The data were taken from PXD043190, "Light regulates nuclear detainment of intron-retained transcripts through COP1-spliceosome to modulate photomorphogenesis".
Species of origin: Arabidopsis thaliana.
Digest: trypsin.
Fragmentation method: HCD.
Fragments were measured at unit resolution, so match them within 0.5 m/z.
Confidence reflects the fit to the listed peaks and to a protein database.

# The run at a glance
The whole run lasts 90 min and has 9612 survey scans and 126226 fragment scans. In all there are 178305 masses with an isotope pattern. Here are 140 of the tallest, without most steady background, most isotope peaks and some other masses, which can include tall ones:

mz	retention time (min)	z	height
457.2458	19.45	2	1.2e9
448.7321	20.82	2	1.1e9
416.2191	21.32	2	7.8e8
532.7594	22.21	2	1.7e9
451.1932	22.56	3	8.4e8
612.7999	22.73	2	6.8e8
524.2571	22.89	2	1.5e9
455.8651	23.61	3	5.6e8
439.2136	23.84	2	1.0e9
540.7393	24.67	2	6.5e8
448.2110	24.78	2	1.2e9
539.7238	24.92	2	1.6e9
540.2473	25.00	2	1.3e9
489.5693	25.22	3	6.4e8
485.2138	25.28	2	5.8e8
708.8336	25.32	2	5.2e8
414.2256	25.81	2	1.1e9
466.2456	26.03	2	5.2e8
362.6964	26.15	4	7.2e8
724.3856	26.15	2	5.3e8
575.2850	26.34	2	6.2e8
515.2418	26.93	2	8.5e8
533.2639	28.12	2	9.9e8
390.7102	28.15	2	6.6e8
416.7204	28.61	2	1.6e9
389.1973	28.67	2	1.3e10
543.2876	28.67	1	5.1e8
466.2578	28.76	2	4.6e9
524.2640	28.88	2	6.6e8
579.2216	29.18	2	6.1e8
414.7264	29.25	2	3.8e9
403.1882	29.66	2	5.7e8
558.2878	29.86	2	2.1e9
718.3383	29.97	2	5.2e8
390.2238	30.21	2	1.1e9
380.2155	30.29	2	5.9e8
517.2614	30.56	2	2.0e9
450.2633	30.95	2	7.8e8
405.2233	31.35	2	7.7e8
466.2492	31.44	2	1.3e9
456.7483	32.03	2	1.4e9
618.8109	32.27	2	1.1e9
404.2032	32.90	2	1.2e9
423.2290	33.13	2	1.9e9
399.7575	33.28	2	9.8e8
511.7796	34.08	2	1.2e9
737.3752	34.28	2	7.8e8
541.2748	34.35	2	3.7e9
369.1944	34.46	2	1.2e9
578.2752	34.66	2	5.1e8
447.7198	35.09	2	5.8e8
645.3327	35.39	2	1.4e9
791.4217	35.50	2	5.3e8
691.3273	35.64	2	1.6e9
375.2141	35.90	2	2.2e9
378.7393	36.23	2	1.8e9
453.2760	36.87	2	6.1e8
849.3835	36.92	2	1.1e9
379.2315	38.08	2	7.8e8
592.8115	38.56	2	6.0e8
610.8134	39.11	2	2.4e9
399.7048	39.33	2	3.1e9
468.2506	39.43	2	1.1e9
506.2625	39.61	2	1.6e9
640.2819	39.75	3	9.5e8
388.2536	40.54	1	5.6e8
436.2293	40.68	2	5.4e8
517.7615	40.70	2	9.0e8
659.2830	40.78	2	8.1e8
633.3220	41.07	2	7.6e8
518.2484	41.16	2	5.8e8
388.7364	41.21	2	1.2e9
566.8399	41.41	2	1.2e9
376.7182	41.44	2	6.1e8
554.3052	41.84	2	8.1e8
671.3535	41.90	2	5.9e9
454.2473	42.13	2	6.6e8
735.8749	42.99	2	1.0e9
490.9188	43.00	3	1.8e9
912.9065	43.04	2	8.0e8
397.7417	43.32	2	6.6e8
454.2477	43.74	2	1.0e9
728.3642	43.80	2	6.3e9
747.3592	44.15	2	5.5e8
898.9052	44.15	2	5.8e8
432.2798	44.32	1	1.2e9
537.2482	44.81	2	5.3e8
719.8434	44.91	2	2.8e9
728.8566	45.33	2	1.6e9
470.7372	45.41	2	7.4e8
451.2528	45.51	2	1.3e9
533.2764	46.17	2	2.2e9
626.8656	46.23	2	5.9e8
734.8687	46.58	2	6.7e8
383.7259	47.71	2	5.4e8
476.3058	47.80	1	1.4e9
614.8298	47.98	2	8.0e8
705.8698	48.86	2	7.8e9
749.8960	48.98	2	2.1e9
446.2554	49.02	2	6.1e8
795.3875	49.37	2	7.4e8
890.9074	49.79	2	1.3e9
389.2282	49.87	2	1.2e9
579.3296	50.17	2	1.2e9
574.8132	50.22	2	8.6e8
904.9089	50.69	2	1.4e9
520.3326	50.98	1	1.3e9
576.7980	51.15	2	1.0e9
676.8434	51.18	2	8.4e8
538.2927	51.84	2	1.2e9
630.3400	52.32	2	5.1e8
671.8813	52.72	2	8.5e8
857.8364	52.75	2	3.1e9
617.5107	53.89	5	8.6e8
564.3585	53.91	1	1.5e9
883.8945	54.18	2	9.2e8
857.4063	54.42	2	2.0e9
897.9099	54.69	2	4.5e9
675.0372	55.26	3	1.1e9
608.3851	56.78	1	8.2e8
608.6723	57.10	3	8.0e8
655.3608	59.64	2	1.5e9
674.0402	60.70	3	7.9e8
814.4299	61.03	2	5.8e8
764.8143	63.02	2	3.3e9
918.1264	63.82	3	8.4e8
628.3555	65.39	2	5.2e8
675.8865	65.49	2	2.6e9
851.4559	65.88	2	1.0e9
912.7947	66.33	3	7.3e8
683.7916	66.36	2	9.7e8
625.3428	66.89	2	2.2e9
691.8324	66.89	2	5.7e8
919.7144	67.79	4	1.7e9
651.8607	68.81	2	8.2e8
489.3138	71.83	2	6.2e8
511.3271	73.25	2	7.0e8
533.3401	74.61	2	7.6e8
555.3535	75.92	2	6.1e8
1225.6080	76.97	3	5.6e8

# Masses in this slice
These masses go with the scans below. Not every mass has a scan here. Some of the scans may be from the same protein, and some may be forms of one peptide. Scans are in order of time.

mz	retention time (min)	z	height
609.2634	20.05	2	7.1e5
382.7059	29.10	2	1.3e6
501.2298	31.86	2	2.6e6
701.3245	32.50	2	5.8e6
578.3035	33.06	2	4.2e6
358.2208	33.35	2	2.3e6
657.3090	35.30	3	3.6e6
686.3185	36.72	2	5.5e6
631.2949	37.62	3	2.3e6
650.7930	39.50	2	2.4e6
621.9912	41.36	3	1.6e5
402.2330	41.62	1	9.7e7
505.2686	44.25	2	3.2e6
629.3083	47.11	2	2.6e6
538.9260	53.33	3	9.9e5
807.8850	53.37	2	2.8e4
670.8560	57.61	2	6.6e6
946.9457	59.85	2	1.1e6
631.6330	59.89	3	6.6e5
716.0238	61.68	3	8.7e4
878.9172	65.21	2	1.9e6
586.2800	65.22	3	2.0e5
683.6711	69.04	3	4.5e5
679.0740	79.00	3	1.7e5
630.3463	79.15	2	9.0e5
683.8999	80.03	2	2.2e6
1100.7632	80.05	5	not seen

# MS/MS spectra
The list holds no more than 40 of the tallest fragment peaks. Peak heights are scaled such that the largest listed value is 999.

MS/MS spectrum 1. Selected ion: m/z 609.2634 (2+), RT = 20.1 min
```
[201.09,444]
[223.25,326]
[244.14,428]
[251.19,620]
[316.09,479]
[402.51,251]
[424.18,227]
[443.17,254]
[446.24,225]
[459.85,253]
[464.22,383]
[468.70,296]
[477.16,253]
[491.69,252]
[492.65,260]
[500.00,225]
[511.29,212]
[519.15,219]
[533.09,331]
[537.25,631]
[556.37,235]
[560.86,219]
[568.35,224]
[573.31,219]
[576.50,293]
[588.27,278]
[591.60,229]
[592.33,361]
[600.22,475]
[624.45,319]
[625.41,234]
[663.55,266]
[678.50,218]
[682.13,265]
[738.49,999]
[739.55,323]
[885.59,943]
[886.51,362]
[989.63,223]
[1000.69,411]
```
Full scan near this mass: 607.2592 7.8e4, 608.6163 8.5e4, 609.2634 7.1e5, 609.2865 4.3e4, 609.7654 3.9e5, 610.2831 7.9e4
Candidates:
1. HIGTQSGGM(ox)DQA	highly likely, 95%
Ions assigned: a2 (223.25); b2 (251.19); y5 (537.25); p-H2O 2+ (600.22); b6 (624.45); b7-H2O or y7-H2O (663.55); b8 (738.49); b8 isotope (739.55); b9 (885.59); b9 isotope (886.51); b10 (1000.69)

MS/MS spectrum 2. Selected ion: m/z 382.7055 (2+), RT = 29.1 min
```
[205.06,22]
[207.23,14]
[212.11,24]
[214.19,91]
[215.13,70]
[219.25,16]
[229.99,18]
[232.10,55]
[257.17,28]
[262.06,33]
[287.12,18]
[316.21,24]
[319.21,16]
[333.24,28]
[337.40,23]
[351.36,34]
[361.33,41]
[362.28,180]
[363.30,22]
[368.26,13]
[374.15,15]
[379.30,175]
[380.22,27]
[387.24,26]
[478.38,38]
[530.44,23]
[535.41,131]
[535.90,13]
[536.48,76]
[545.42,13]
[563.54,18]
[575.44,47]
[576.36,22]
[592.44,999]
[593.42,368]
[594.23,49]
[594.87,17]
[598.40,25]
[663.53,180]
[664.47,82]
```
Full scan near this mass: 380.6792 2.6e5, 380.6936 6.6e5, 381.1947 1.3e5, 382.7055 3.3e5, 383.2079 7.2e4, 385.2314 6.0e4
Candidates:
1. TAGGVFGR	almost certain, 99%
Ions assigned: b3-H2O (212.11); y2-H2O (214.19); y2 (232.10); y3-H2O (361.33); y3-NH3 (362.28); y3-NH3 isotope (363.30); y3 (379.30); y3 isotope (380.22); y4 (478.38); y5 (535.41); y6-NH3 (575.44); y6-NH3 isotope (576.36); y6 (592.44); y6 isotope (593.42); y7 (663.53); y7 isotope (664.47)

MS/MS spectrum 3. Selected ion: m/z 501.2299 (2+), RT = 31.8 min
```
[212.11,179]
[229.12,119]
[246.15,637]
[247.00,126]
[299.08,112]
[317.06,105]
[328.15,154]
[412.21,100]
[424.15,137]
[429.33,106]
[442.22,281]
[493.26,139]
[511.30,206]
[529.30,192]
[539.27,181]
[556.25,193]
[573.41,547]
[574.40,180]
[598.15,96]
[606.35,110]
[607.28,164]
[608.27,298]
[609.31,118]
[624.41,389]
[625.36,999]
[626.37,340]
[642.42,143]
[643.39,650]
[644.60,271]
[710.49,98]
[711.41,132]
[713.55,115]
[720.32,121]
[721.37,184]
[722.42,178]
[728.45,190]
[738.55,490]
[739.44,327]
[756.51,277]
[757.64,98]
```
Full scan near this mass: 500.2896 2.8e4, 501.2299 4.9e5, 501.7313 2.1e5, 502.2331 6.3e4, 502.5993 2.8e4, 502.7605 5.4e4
Candidates:
1. NPDDGGSIVQ	almost certain, 99%
Ions assigned: b2 (212.11); y2-NH3 (229.12); y2 (246.15); a3 (299.08); b4-H2O (424.15); y4-NH3 (429.33); b4 (442.22); b6-NH3 (539.27); b6 (556.25); b7-H2O (625.36); b7-H2O isotope (626.37); b7 (643.39)

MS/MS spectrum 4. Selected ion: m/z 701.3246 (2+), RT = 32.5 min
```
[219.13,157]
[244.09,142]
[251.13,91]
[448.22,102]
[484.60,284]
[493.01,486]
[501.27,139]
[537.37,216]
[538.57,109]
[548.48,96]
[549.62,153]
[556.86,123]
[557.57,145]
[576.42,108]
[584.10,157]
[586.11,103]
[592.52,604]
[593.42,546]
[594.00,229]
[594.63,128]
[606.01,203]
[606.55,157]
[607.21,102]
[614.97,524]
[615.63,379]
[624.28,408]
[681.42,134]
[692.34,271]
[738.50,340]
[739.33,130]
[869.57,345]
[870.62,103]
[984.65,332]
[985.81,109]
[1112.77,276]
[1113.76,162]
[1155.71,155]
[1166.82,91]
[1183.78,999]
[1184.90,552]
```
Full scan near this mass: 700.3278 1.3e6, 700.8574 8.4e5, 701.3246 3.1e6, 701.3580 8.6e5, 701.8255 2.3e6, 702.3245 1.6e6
Compared with scan 1, the neutral mass is about 184.12 Da heavier. Shared peaks include scan 1's b2, b6 and b8.
Candidates:
1. HIGTQSGGMDQAIS	almost certain, 99%
Ions assigned: y2 (219.13); b2 (251.13); b10 2+ (493.01); b5 (537.37); b11 2+ (556.86); b12 2+ (592.52); b6-H2O (606.55); b6 (624.28); b7 (681.42); p-H2O 2+ (692.34); b8 (738.50); b8 isotope (739.33); b9 (869.57); b9 isotope (870.62); b10 (984.65); b10 isotope (985.81); b11 (1112.77); b11 isotope (1113.76); a12 (1155.71); b12 (1183.78); b12 isotope (1184.90)

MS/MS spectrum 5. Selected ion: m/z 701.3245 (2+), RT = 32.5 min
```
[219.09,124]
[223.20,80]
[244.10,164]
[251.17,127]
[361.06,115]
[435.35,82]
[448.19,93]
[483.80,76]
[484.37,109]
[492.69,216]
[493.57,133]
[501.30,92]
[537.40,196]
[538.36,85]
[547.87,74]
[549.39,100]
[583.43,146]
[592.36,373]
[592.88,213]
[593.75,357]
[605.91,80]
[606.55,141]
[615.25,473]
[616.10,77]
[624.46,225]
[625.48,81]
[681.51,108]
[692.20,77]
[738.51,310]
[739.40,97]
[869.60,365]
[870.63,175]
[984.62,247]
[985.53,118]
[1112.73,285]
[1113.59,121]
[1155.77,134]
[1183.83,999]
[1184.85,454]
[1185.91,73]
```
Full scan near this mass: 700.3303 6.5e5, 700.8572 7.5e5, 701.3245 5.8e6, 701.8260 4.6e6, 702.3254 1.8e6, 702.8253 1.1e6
Same precursor as scan 4 and at about the same time. Recurring here: scan 4's b7, b8, b9, b10, b11, b12, b12 2+ and y2.
Candidates:
1. HIGTQSGGMDQAIS	almost certain, 99%
Ions assigned: y2 (219.09); a2 (223.20); b2 (251.17); b9 2+ (435.35); b10-H2O 2+ (483.80); b5 (537.40); b5 isotope (538.36); b12 2+ (592.36); b6-H2O (606.55); b6 (624.46); b6 isotope (625.48); b7 (681.51); b8 (738.51); b8 isotope (739.40); b9 (869.60); b9 isotope (870.63); b10 (984.62); b10 isotope (985.53); b11 (1112.73); b11 isotope (1113.59); b12 (1183.83); b12 isotope (1184.85)

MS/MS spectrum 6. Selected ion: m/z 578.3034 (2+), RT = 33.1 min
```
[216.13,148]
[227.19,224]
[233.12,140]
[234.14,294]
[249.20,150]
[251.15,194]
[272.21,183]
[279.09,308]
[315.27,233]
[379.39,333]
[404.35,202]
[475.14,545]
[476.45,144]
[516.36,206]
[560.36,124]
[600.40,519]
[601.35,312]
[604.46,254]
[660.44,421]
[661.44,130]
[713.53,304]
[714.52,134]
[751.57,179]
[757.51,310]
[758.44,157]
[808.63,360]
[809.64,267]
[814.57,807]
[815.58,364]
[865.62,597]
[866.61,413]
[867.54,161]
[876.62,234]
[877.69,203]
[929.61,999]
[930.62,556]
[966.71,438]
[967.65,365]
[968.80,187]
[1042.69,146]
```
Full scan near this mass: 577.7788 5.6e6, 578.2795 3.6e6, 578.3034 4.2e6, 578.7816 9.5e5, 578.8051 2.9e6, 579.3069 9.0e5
Candidates:
1. ILDGPPGTTER	almost certain, 99%
Ions assigned: b2 (227.19); y7 2+ (379.39); y6 (660.44); y6 isotope (661.44); b8 (751.57); y7 (757.51); y7 isotope (758.44); y8 (814.57); y8 isotope (815.58); y9 (929.61); y9 isotope (930.62); y10 (1042.69)

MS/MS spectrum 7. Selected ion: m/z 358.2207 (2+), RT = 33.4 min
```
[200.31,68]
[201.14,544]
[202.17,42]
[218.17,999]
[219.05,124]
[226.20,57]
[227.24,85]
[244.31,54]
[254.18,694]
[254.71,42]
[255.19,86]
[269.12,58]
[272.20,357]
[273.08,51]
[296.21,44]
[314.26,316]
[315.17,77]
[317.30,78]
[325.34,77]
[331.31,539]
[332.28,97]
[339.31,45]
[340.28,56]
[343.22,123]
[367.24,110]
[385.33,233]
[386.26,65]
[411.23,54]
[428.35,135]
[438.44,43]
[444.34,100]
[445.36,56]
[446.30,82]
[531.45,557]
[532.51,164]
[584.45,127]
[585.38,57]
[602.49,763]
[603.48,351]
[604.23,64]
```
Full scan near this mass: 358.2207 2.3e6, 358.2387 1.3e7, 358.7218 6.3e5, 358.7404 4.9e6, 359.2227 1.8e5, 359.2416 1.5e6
Candidates:
1. LLASSPK	less likely, 35%
2. (ac)-ASALALK	less likely, 20%
Ions assigned (first sequence): y2-H2O (226.20); b2 (227.24); y2 (244.31); y3 (331.31); b4-H2O (367.24); b4 (385.33); b4 isotope (386.26); a5 (444.34); y6-H2O (584.45); y6 (602.49); y6 isotope (603.48)

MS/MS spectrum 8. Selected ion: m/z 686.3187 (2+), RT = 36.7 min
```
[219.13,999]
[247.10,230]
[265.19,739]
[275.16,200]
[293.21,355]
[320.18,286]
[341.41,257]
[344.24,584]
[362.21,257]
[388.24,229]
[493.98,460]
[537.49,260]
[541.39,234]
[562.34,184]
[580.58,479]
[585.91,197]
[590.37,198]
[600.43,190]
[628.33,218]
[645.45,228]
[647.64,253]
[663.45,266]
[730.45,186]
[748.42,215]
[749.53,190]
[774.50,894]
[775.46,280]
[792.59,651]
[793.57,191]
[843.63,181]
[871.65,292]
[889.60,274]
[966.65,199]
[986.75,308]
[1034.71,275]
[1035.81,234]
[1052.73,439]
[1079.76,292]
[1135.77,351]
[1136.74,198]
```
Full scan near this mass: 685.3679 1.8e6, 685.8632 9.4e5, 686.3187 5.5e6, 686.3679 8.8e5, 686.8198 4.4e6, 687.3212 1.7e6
Candidates:
1. EYLKEEPYTAE	almost certain, 99%
Ions assigned: y2 (219.13); a2 (265.19); b2-H2O (275.16); b2 (293.21); y3 (320.18); b3-H2O (388.24); y5-H2O (562.34); y5 (580.58); b5-H2O (645.45); b5 (663.45); b6-H2O (774.50); b6 (792.59); b6 isotope (793.57); b7-H2O (871.65); b7 (889.60); y8 (966.65); b8-H2O (1034.71); b8 (1052.73); y9 (1079.76); b9-H2O (1135.77)

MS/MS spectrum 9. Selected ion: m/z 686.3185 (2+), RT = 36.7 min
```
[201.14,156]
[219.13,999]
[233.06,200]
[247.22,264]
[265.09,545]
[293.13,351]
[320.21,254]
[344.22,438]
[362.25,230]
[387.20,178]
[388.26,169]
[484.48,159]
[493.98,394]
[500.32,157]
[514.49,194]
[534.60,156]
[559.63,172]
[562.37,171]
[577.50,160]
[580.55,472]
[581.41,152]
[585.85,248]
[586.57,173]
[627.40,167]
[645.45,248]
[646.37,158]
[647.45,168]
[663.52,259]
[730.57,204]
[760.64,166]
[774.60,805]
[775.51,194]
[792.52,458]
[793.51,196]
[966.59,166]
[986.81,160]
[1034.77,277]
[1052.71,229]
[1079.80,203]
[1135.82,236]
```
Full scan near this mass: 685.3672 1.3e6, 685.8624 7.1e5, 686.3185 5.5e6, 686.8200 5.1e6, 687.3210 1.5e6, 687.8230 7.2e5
Same precursor as scan 8 and at about the same time. Recurring here: scan 8's b5, b6, b8, y2, y3, y5, y8 and y9.
Candidates:
1. EYLKEEPYTAE	almost certain, 99%
Ions assigned: y2-H2O (201.14); y2 (219.13); a2 (265.09); b2 (293.13); y3 (320.21); b4 (534.60); y5-H2O (562.37); b9 2+ (577.50); y5 (580.55); y5 isotope (581.41); b5-H2O (645.45); b5 (663.52); b6-H2O (774.60); b6 (792.52); b6 isotope (793.51); y8 (966.59); b8-H2O (1034.77); b8 (1052.71); y9 (1079.80); b9-H2O (1135.82)

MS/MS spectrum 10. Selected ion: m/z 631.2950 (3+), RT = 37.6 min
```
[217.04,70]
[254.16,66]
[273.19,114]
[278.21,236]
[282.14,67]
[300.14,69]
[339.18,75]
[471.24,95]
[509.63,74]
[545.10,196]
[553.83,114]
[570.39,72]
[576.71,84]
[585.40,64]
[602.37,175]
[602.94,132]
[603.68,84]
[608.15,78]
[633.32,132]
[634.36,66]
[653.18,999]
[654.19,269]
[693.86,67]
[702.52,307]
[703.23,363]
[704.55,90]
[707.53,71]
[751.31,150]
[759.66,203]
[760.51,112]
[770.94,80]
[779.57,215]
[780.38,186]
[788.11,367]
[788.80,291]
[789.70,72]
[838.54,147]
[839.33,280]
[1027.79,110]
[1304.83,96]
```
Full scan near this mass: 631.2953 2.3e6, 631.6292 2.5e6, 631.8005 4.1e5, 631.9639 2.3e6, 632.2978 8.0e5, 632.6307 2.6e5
Candidates:
1. ESTGNVTDADRLPEEMK	almost certain, 99%
Ions assigned: b2 (217.04); y2 (278.21); b3-H2O (300.14); b5-H2O (471.24); y8 2+ (509.63); y9 2+ (545.10); b6-H2O (570.39); y10 2+ (602.37); y5 (633.32); y5 isotope (634.36); y11 2+ (653.18); y12 2+ (702.52); y13 2+ (759.66); y14 2+ (788.11); y15 2+ (838.54); y11 (1304.83)

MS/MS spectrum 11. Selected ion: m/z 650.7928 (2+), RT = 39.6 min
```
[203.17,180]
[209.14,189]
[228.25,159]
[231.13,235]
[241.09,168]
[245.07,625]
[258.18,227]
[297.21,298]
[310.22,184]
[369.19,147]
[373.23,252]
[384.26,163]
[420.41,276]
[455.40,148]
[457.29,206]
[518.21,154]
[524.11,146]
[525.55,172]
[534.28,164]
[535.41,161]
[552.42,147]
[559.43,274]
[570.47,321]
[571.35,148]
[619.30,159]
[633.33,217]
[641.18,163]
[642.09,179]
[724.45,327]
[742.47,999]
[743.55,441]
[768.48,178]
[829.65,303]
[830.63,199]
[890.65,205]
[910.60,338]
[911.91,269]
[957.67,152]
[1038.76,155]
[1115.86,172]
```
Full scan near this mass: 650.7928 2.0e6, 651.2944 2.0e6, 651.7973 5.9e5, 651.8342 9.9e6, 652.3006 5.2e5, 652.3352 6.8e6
Candidates:
1. AHTFLGDPAQED	almost certain, 99%
Ions assigned: b2 (209.14); b3 (310.22); y3-H2O (373.23); b8 2+ (420.41); b4 (457.29); b5-H2O (552.42); y5 (559.43); b5 (570.47); b5 isotope (571.35); p-H2O 2+ (642.09); b7-H2O (724.45); b7 (742.47); b7 isotope (743.55); b9 (910.60); b10 (1038.76)

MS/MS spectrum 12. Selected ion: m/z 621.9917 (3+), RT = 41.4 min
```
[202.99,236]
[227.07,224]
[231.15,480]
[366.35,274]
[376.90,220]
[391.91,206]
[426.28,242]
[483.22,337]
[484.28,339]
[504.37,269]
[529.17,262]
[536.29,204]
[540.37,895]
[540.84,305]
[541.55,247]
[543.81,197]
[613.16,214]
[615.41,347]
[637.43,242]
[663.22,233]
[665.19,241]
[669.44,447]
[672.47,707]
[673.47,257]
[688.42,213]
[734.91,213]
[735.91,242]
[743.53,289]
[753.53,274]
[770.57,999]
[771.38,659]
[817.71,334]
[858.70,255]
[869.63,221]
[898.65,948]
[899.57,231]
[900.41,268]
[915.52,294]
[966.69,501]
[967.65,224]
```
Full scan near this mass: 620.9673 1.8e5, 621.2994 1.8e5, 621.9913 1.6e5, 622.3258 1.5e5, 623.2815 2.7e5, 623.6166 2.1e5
Candidates:
1. KIFDPAPEPVTEGGPPGR	almost certain, 99%
Ions assigned: y4 (426.28); y5 (483.22); b4 (504.37); y6 (540.37); b12 2+ (663.22); y7 (669.44); b6 (672.47); b6 isotope (673.47); y8-NH3 (753.53); y8 (770.57); y9 (869.63); b8 (898.65); b8 isotope (899.57); y10 (966.69); y10 isotope (967.65)

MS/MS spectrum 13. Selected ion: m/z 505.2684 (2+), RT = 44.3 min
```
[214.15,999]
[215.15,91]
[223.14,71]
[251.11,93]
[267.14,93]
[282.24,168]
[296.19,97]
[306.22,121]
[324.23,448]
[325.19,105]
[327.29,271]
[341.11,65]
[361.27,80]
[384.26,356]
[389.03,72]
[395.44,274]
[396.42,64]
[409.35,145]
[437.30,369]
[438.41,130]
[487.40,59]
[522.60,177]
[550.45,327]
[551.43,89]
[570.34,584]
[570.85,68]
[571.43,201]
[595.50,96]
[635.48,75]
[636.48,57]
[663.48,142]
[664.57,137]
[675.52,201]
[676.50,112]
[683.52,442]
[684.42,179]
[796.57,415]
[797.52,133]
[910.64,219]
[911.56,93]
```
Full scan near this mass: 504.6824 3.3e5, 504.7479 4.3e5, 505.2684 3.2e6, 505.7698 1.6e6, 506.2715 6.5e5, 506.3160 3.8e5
Candidates:
1. VNLIGEHID	almost certain, 99%
Ions assigned: b2 (214.15); b3 (327.29); y3 (384.26); y5 (570.34); y6 (683.52); y6 isotope (684.42); y7 (796.57); y7 isotope (797.52); y8 (910.64); y8 isotope (911.56)

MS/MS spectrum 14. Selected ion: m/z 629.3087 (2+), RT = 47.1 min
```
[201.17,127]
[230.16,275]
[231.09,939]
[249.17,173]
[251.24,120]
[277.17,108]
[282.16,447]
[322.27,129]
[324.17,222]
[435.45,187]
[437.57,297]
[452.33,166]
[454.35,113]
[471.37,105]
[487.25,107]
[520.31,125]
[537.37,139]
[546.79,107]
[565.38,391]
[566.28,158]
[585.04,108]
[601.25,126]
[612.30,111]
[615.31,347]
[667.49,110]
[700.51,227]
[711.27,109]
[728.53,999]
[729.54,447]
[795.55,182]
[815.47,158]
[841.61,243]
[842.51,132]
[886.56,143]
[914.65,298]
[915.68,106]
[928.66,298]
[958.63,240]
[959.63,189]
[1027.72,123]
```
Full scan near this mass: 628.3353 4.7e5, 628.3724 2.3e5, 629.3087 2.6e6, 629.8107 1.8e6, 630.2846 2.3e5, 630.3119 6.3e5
Candidates:
1. VSLYQDAHIPD	almost certain, 99%
Ions assigned: y2 (231.09); b3-H2O (282.16); a4 (435.45); y6 (667.49); y7 (795.55); b8 (914.65); b8 isotope (915.68); y8 (958.63); y8 isotope (959.63); b9 (1027.72)

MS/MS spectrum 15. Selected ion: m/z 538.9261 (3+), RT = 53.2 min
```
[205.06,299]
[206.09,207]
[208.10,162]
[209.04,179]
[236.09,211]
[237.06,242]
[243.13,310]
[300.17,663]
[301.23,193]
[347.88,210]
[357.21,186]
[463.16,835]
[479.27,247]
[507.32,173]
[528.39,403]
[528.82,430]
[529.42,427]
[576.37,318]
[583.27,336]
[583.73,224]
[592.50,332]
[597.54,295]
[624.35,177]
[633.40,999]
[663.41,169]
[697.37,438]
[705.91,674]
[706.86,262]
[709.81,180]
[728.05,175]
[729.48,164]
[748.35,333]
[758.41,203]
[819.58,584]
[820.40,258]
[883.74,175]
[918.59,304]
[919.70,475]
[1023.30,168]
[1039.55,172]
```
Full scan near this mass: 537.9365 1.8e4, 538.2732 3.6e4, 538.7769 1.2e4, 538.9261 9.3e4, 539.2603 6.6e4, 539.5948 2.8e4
Candidates:
1. GFNLQHVADGLYGSH	almost certain, 99%
Ions assigned: b2 (205.06); y2 (243.13); y3 (300.17); y4 (463.16); y10 2+ (528.39); y5 (576.37); y11 2+ (592.50); y6 (633.40); b6 (697.37); y13 2+ (705.91); y7 (748.35); y8 (819.58); y8 isotope (820.40); y9 (918.59); b10 (1039.55)

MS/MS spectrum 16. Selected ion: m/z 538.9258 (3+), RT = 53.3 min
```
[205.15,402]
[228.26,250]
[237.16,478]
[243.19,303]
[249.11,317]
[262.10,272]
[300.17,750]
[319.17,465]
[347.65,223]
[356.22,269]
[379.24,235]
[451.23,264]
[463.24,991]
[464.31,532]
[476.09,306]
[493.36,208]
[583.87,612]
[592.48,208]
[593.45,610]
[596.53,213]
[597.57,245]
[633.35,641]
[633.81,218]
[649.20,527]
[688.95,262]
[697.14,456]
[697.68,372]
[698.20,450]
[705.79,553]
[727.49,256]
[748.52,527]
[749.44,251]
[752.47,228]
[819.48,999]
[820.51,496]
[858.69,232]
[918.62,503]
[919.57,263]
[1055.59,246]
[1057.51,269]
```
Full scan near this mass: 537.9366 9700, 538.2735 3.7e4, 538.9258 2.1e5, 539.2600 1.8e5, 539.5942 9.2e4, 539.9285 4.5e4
Same precursor as scan 15 and at about the same time. The peaks in common include scan 15's y3, y4, y6, y7, y8, y9, y11 2+ and y13 2+.
Candidates:
1. GFNLQHVADGLYGSH	almost certain, 99%
Ions assigned: b2 (205.15); y2 (243.19); y3 (300.17); b3 (319.17); y4 (463.24); y11 2+ (592.48); y6 (633.35); y12 2+ (649.20); y13 2+ (705.79); y7 (748.52); y7 isotope (749.44); y8 (819.48); y8 isotope (820.51); y9 (918.62); y9 isotope (919.57); y10 (1055.59)

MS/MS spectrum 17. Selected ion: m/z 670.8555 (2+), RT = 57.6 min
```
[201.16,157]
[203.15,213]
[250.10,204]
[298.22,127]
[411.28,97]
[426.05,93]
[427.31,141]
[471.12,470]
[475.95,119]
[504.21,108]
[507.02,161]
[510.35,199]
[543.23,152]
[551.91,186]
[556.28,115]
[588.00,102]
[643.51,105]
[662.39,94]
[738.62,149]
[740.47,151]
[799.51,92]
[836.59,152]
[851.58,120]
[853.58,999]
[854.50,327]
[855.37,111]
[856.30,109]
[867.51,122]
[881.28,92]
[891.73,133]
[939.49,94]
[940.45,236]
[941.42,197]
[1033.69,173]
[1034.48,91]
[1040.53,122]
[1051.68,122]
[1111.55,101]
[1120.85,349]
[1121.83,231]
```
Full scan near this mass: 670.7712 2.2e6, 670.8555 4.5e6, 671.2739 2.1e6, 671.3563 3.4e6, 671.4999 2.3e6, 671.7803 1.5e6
Candidates:
1. LPSIVNNDPTSLA	almost certain, 99%
Ions assigned: y2 (203.15); b3 (298.22); b4 (411.28); b5 (510.35); b7 (738.62); b8-NH3 (836.59); b8 (853.58); b8 isotope (854.50); b10-H2O (1033.69); b10 (1051.68)

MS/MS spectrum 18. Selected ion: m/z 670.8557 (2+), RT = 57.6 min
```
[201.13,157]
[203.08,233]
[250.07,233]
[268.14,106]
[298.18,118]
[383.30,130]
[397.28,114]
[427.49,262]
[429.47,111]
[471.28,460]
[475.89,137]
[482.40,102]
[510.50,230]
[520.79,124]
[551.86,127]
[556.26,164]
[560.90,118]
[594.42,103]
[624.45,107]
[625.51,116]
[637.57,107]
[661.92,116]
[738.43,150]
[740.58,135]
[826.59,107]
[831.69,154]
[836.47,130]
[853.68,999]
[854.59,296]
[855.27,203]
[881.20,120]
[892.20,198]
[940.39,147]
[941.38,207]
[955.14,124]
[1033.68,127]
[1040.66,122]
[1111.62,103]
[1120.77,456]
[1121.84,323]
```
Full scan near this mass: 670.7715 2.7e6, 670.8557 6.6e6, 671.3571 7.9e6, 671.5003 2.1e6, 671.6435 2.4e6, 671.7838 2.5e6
The same precursor as scan 17 and at about the same time. Recurring here: that scan's b3, b5, b7, b8 and y2.
Candidates:
1. LPSIVNNDPTSLA	almost certain, 99%
Ions assigned: y2 (203.08); b3 (298.18); a4 (383.30); a5 (482.40); b5 (510.50); b6 (624.45); p-H2O 2+ (661.92); b7 (738.43); y8 (831.69); b8-NH3 (836.47); b8 (853.68); b8 isotope (854.59); b10-H2O (1033.68); b11-H2O (1120.77); b11-H2O isotope (1121.84)

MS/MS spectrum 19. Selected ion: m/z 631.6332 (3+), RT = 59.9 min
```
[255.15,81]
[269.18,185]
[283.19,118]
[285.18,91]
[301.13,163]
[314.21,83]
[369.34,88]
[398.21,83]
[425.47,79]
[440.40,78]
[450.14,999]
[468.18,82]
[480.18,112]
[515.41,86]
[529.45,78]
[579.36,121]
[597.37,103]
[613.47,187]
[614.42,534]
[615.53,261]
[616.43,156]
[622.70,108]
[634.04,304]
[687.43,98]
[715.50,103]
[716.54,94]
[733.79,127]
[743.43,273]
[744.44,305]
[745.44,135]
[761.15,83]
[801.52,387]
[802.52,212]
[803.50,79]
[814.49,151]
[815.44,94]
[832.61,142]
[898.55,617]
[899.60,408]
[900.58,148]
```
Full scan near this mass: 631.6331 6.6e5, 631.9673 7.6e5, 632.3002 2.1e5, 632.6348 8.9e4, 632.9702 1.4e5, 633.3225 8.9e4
Candidates:
1. QGVETVFAYPGGASMEIH	almost certain, 99%
Ions assigned: y2 (269.18); b3 (285.18); y3 (398.21); y9 2+ (450.14); b5 (515.41); y4 (529.45); b6-NH3 (597.37); b6 (614.42); b6 isotope (615.53); y5 (616.43); y6 (687.43); b7-H2O (743.43); y7 (744.44); y7 isotope (745.44); y8 (801.52); y8 isotope (802.52); b8-H2O (814.49); b8-H2O isotope (815.44); b8 (832.61); y9 (898.55); y9 isotope (899.60)

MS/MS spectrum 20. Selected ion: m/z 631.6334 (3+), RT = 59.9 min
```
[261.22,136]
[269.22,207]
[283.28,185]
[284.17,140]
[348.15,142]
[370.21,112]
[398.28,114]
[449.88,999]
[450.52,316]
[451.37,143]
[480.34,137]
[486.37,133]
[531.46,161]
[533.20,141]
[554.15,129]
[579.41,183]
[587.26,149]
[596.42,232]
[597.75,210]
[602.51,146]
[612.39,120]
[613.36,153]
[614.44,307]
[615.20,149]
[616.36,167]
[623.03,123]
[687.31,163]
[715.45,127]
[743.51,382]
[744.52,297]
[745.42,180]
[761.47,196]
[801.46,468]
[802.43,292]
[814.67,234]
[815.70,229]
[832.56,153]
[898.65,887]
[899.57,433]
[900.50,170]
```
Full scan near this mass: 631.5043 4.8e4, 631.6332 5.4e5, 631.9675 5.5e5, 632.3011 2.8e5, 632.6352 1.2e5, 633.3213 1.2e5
Same precursor as scan 19 and at about the same time. Shared peaks include scan 19's b8, y2, y3, y5, y6, y8, y9 and y9 2+.
Candidates:
1. QGVETVFAYPGGASMEIH	almost certain, 99%
Ions assigned: y2 (269.22); y3 (398.28); y9 2+ (449.88); y10 2+ (531.46); b6-H2O (596.42); b6 (614.44); y5 (616.36); y6 (687.31); b7-H2O (743.51); b7 (761.47); y8 (801.46); y8 isotope (802.43); b8 (832.56); y9 (898.65); y9 isotope (899.57)

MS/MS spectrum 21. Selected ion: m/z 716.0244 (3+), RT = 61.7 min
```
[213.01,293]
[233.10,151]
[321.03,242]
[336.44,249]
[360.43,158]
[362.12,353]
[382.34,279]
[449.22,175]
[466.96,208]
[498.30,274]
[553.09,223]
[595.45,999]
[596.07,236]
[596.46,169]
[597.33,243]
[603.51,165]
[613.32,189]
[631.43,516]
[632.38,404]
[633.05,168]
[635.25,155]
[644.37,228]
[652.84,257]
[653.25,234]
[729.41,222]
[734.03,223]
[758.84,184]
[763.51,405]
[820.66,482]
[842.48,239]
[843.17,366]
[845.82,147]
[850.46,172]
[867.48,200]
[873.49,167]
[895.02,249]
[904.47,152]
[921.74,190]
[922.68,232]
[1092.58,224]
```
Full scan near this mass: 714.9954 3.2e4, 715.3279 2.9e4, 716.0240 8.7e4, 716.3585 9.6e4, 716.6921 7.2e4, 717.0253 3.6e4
Candidates:
1. TPYVGIPNPDGNTGPAPGFFK	almost certain, 99%
Ions assigned: b3 (362.12); y7 2+ (382.34); y4 (498.30); y5 (595.45); b12 2+ or b6-H2O (613.32); b6 (631.43); y13 2+ (652.84); y15 2+ (758.84); y7 (763.51); y8 (820.66); b8 (842.48); y17 2+ (843.17); y9-NH3 (904.47); y11 (1092.58)

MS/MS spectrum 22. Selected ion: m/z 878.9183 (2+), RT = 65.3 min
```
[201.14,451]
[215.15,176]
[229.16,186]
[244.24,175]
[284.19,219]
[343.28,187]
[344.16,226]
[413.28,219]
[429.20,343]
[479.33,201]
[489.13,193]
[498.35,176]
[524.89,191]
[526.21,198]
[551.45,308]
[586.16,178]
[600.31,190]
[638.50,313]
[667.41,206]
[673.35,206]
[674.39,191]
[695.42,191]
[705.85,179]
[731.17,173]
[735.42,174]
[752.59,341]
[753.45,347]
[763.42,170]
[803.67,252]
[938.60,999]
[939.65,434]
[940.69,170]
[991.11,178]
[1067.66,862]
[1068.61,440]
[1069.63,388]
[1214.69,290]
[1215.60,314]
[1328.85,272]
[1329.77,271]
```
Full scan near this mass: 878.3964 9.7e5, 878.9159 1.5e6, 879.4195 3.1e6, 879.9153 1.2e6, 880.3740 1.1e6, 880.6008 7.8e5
Candidates:
1. SLLDNFEWNSGYGVR	almost certain, 99%
Ions assigned: b2 (201.14); b4 (429.20); y5 (551.45); y6 (638.50); b6-NH3 (673.35); y7-NH3 (735.42); y7 (752.59); y8 (938.60); y8 isotope (939.65); y9 (1067.66); y9 isotope (1068.61); y10 (1214.69); y11 (1328.85); y11 isotope (1329.77)

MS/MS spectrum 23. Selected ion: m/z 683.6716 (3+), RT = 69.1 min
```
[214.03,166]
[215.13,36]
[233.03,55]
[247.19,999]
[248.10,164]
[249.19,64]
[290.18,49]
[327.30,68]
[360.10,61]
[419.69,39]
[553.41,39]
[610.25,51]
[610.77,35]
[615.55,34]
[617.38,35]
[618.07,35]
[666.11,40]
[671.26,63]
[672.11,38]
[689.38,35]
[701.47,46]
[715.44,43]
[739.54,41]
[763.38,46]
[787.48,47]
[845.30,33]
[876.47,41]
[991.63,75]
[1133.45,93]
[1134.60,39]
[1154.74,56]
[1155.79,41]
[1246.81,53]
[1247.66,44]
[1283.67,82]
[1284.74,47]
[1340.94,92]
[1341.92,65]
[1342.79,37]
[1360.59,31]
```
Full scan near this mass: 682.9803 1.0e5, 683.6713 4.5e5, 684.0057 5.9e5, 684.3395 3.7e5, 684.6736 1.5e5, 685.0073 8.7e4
Candidates:
1. VNLIGEHIDYEGYSVLPM	almost certain, 99%
Ions assigned: b2 (214.03); y2 (247.19); b3 (327.30); y3 (360.10); b7 (763.38); b8 (876.47); b9 (991.63); b10 (1154.74); b10 isotope (1155.79); b11 (1283.67); b11 isotope (1284.74); b12 (1340.94); b12 isotope (1341.92)

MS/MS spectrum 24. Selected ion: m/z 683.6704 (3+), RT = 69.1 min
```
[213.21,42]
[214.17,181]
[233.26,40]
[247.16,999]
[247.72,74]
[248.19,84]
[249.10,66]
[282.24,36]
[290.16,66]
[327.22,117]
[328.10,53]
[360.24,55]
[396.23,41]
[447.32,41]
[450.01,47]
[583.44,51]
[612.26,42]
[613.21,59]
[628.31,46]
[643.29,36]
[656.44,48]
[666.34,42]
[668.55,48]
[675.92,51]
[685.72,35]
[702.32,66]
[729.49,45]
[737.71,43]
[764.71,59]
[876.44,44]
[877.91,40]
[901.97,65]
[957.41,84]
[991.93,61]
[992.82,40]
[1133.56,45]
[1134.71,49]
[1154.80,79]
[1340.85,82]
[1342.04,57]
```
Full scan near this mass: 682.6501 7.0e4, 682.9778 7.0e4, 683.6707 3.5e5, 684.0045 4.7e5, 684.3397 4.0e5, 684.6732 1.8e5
The same precursor as scan 23 and at about the same time. Recurring here: scan 23's b2, b3, b8, b12, y2 and y3.
Candidates:
1. VNLIGEHIDYEGYSVLPM	highly likely, 90%
Ions assigned: b2 (214.17); y2 (247.16); b3 (327.22); y3 (360.24); b8 (876.44); b16 2+ (901.97); b12 (1340.85); b12 isotope (1342.04)

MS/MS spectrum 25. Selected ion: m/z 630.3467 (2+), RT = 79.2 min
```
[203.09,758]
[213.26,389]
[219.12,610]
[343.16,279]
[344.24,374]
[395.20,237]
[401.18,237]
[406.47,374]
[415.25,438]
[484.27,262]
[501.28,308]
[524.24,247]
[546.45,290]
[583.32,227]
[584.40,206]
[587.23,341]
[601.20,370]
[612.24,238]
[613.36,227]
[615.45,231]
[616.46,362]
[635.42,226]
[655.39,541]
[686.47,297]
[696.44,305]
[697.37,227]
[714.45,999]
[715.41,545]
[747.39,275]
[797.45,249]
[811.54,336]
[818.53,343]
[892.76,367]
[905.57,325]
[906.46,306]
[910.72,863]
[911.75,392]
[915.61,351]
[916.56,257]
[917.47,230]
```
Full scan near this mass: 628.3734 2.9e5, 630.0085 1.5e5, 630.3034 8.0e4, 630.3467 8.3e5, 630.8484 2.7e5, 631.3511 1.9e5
Candidates:
1. VLGSEDLPVFAL	almost certain, 99%
Ions assigned: y2 (203.09); b2 (213.26); y5 (546.45); b6-H2O (583.32); a7 (686.47); b7-H2O (696.44); b7 (714.45); b7 isotope (715.41); b8 (811.54); b9 (910.72); b9 isotope (911.75)

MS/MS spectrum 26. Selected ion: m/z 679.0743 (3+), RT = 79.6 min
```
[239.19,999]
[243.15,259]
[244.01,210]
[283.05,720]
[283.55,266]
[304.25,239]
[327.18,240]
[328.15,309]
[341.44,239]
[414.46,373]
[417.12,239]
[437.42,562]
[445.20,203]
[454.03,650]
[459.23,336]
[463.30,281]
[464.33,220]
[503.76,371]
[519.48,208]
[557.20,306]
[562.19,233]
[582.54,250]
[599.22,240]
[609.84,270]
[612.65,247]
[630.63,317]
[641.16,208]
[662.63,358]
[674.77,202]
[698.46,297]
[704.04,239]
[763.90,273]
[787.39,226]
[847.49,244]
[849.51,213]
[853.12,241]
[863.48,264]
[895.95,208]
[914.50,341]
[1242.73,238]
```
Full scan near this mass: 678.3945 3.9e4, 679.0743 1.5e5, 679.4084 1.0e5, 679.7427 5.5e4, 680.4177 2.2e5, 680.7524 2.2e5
Candidates: no reliable match

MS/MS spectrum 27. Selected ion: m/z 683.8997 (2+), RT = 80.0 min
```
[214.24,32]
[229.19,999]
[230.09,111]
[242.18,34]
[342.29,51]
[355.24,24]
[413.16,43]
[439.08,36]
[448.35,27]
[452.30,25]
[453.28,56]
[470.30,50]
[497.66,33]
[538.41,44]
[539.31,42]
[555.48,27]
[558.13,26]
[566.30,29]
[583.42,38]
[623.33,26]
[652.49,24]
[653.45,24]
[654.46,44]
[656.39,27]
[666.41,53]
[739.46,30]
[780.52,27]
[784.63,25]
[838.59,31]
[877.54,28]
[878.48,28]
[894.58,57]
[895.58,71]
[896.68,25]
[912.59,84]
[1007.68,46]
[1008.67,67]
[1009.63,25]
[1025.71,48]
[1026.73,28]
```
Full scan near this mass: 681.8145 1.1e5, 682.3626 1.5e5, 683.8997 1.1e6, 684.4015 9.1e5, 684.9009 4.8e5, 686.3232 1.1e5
Candidates:
1. QIIDLGNTGLLPL	almost certain, 99%
Ions assigned: a2 (214.24); y2 (229.19); b2 (242.18); y3 (342.29); b3 (355.24); b4-H2O (452.30); b4-NH3 (453.28); b4 (470.30); a5 (555.48); b5-NH3 (566.30); b5 (583.42); b6-NH3 (623.33); y8 (784.63); b9-H2O (894.58); b9-NH3 (895.58); b9-NH3 isotope (896.68); b9 (912.59); b10-H2O (1007.68); b10-NH3 (1008.67); b10-NH3 isotope (1009.63); b10 (1025.71); b10 isotope (1026.73)

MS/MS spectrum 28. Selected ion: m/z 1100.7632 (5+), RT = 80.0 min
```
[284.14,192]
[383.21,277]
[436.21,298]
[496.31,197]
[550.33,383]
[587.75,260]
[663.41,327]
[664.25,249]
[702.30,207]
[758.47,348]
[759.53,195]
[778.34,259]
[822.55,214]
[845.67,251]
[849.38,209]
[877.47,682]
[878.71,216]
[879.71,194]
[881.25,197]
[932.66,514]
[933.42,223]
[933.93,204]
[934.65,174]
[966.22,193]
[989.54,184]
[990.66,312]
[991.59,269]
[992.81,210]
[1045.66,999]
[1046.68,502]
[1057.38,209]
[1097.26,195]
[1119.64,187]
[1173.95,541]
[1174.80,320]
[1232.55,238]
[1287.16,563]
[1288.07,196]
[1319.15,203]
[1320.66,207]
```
Candidates: unassigned

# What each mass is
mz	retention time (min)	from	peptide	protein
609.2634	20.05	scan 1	HIGTQSGGM(ox)DQA	GAL1
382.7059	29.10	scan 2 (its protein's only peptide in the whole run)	TAGGVFGR	hypothetical protein (A0A7G2F313) (rests on one peptide)
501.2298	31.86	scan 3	NPDDGGSIVQ	PLDALPHA1 (or a close relative)
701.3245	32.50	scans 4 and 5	HIGTQSGGMDQAIS	GAL1
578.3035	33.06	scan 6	ILDGPPGTTER	FLK
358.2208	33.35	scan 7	LLASSPK (only a guess)	-
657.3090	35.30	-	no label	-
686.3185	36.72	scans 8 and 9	EYLKEEPYTAE	GAL1
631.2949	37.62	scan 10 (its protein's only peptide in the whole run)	ESTGNVTDADRLPEEMK	ASK3 (rests on one peptide)
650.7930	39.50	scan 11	AHTFLGDPAQED	ALS
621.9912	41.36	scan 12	KIFDPAPEPVTEGGPPGR	At3g62310
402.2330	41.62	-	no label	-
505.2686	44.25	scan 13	VNLIGEHID	GAL1
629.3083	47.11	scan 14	VSLYQDAHIPD	PLDALPHA1
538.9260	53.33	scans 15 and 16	GFNLQHVADGLYGSH	SBP2 (or a close relative)
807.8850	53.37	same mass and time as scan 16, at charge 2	GFNLQHVADGLYGSH	SBP2 (or a close relative)
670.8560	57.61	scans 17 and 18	LPSIVNNDPTSLA	GAL1
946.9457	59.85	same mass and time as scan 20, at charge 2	QGVETVFAYPGGASMEIH	ALS
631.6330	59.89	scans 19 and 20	QGVETVFAYPGGASMEIH	ALS
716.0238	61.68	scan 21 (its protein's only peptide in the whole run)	TPYVGIPNPDGNTGPAPGFFK	NPC6 (rests on one peptide)
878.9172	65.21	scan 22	SLLDNFEWNSGYGVR	BGLU26
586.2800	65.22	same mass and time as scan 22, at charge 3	SLLDNFEWNSGYGVR	BGLU26
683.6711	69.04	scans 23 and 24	VNLIGEHIDYEGYSVLPM	GAL1
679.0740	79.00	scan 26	no label	-
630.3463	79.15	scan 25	VLGSEDLPVFAL	FLK
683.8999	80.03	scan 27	QIIDLGNTGLLPL	SBP2
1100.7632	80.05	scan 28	no label	-

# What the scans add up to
- Scans 1, 4, 5, 8, 9, 13, 17, 18, 23 and 24: 6 peptides of Galactokinase (GAL1, Q9SEE5). These scans cover residues 57-74, 201-214, 319-329 and 339-351 of its 496 residues.
- Scans 3 and 14: 2 peptides of Phospholipase D alpha 1 (PLDALPHA1, Q38882). These scans cover residues 182-192 and 312-321 of its 810 residues. 1 of the peptides could also come from a close relative.
- Scans 6 and 25: 2 peptides of Flowering locus K homology domain (FLK, Q9SR13). These scans cover residues 222-232 and 312-323 of its 577 residues.
- Scans 11, 19 and 20: 2 peptides of Acetolactate synthase, chloroplastic (ALS, P17597). These scans cover residues 110-127 and 584-595 of its 670 residues.
- Scans 15, 16 and 27: 2 peptides of Selenium-binding protein 2 (SBP2, Q93WN0). These scans cover residues 227-241 and 254-266 of its 487 residues. 1 of the peptides could also come from a close relative.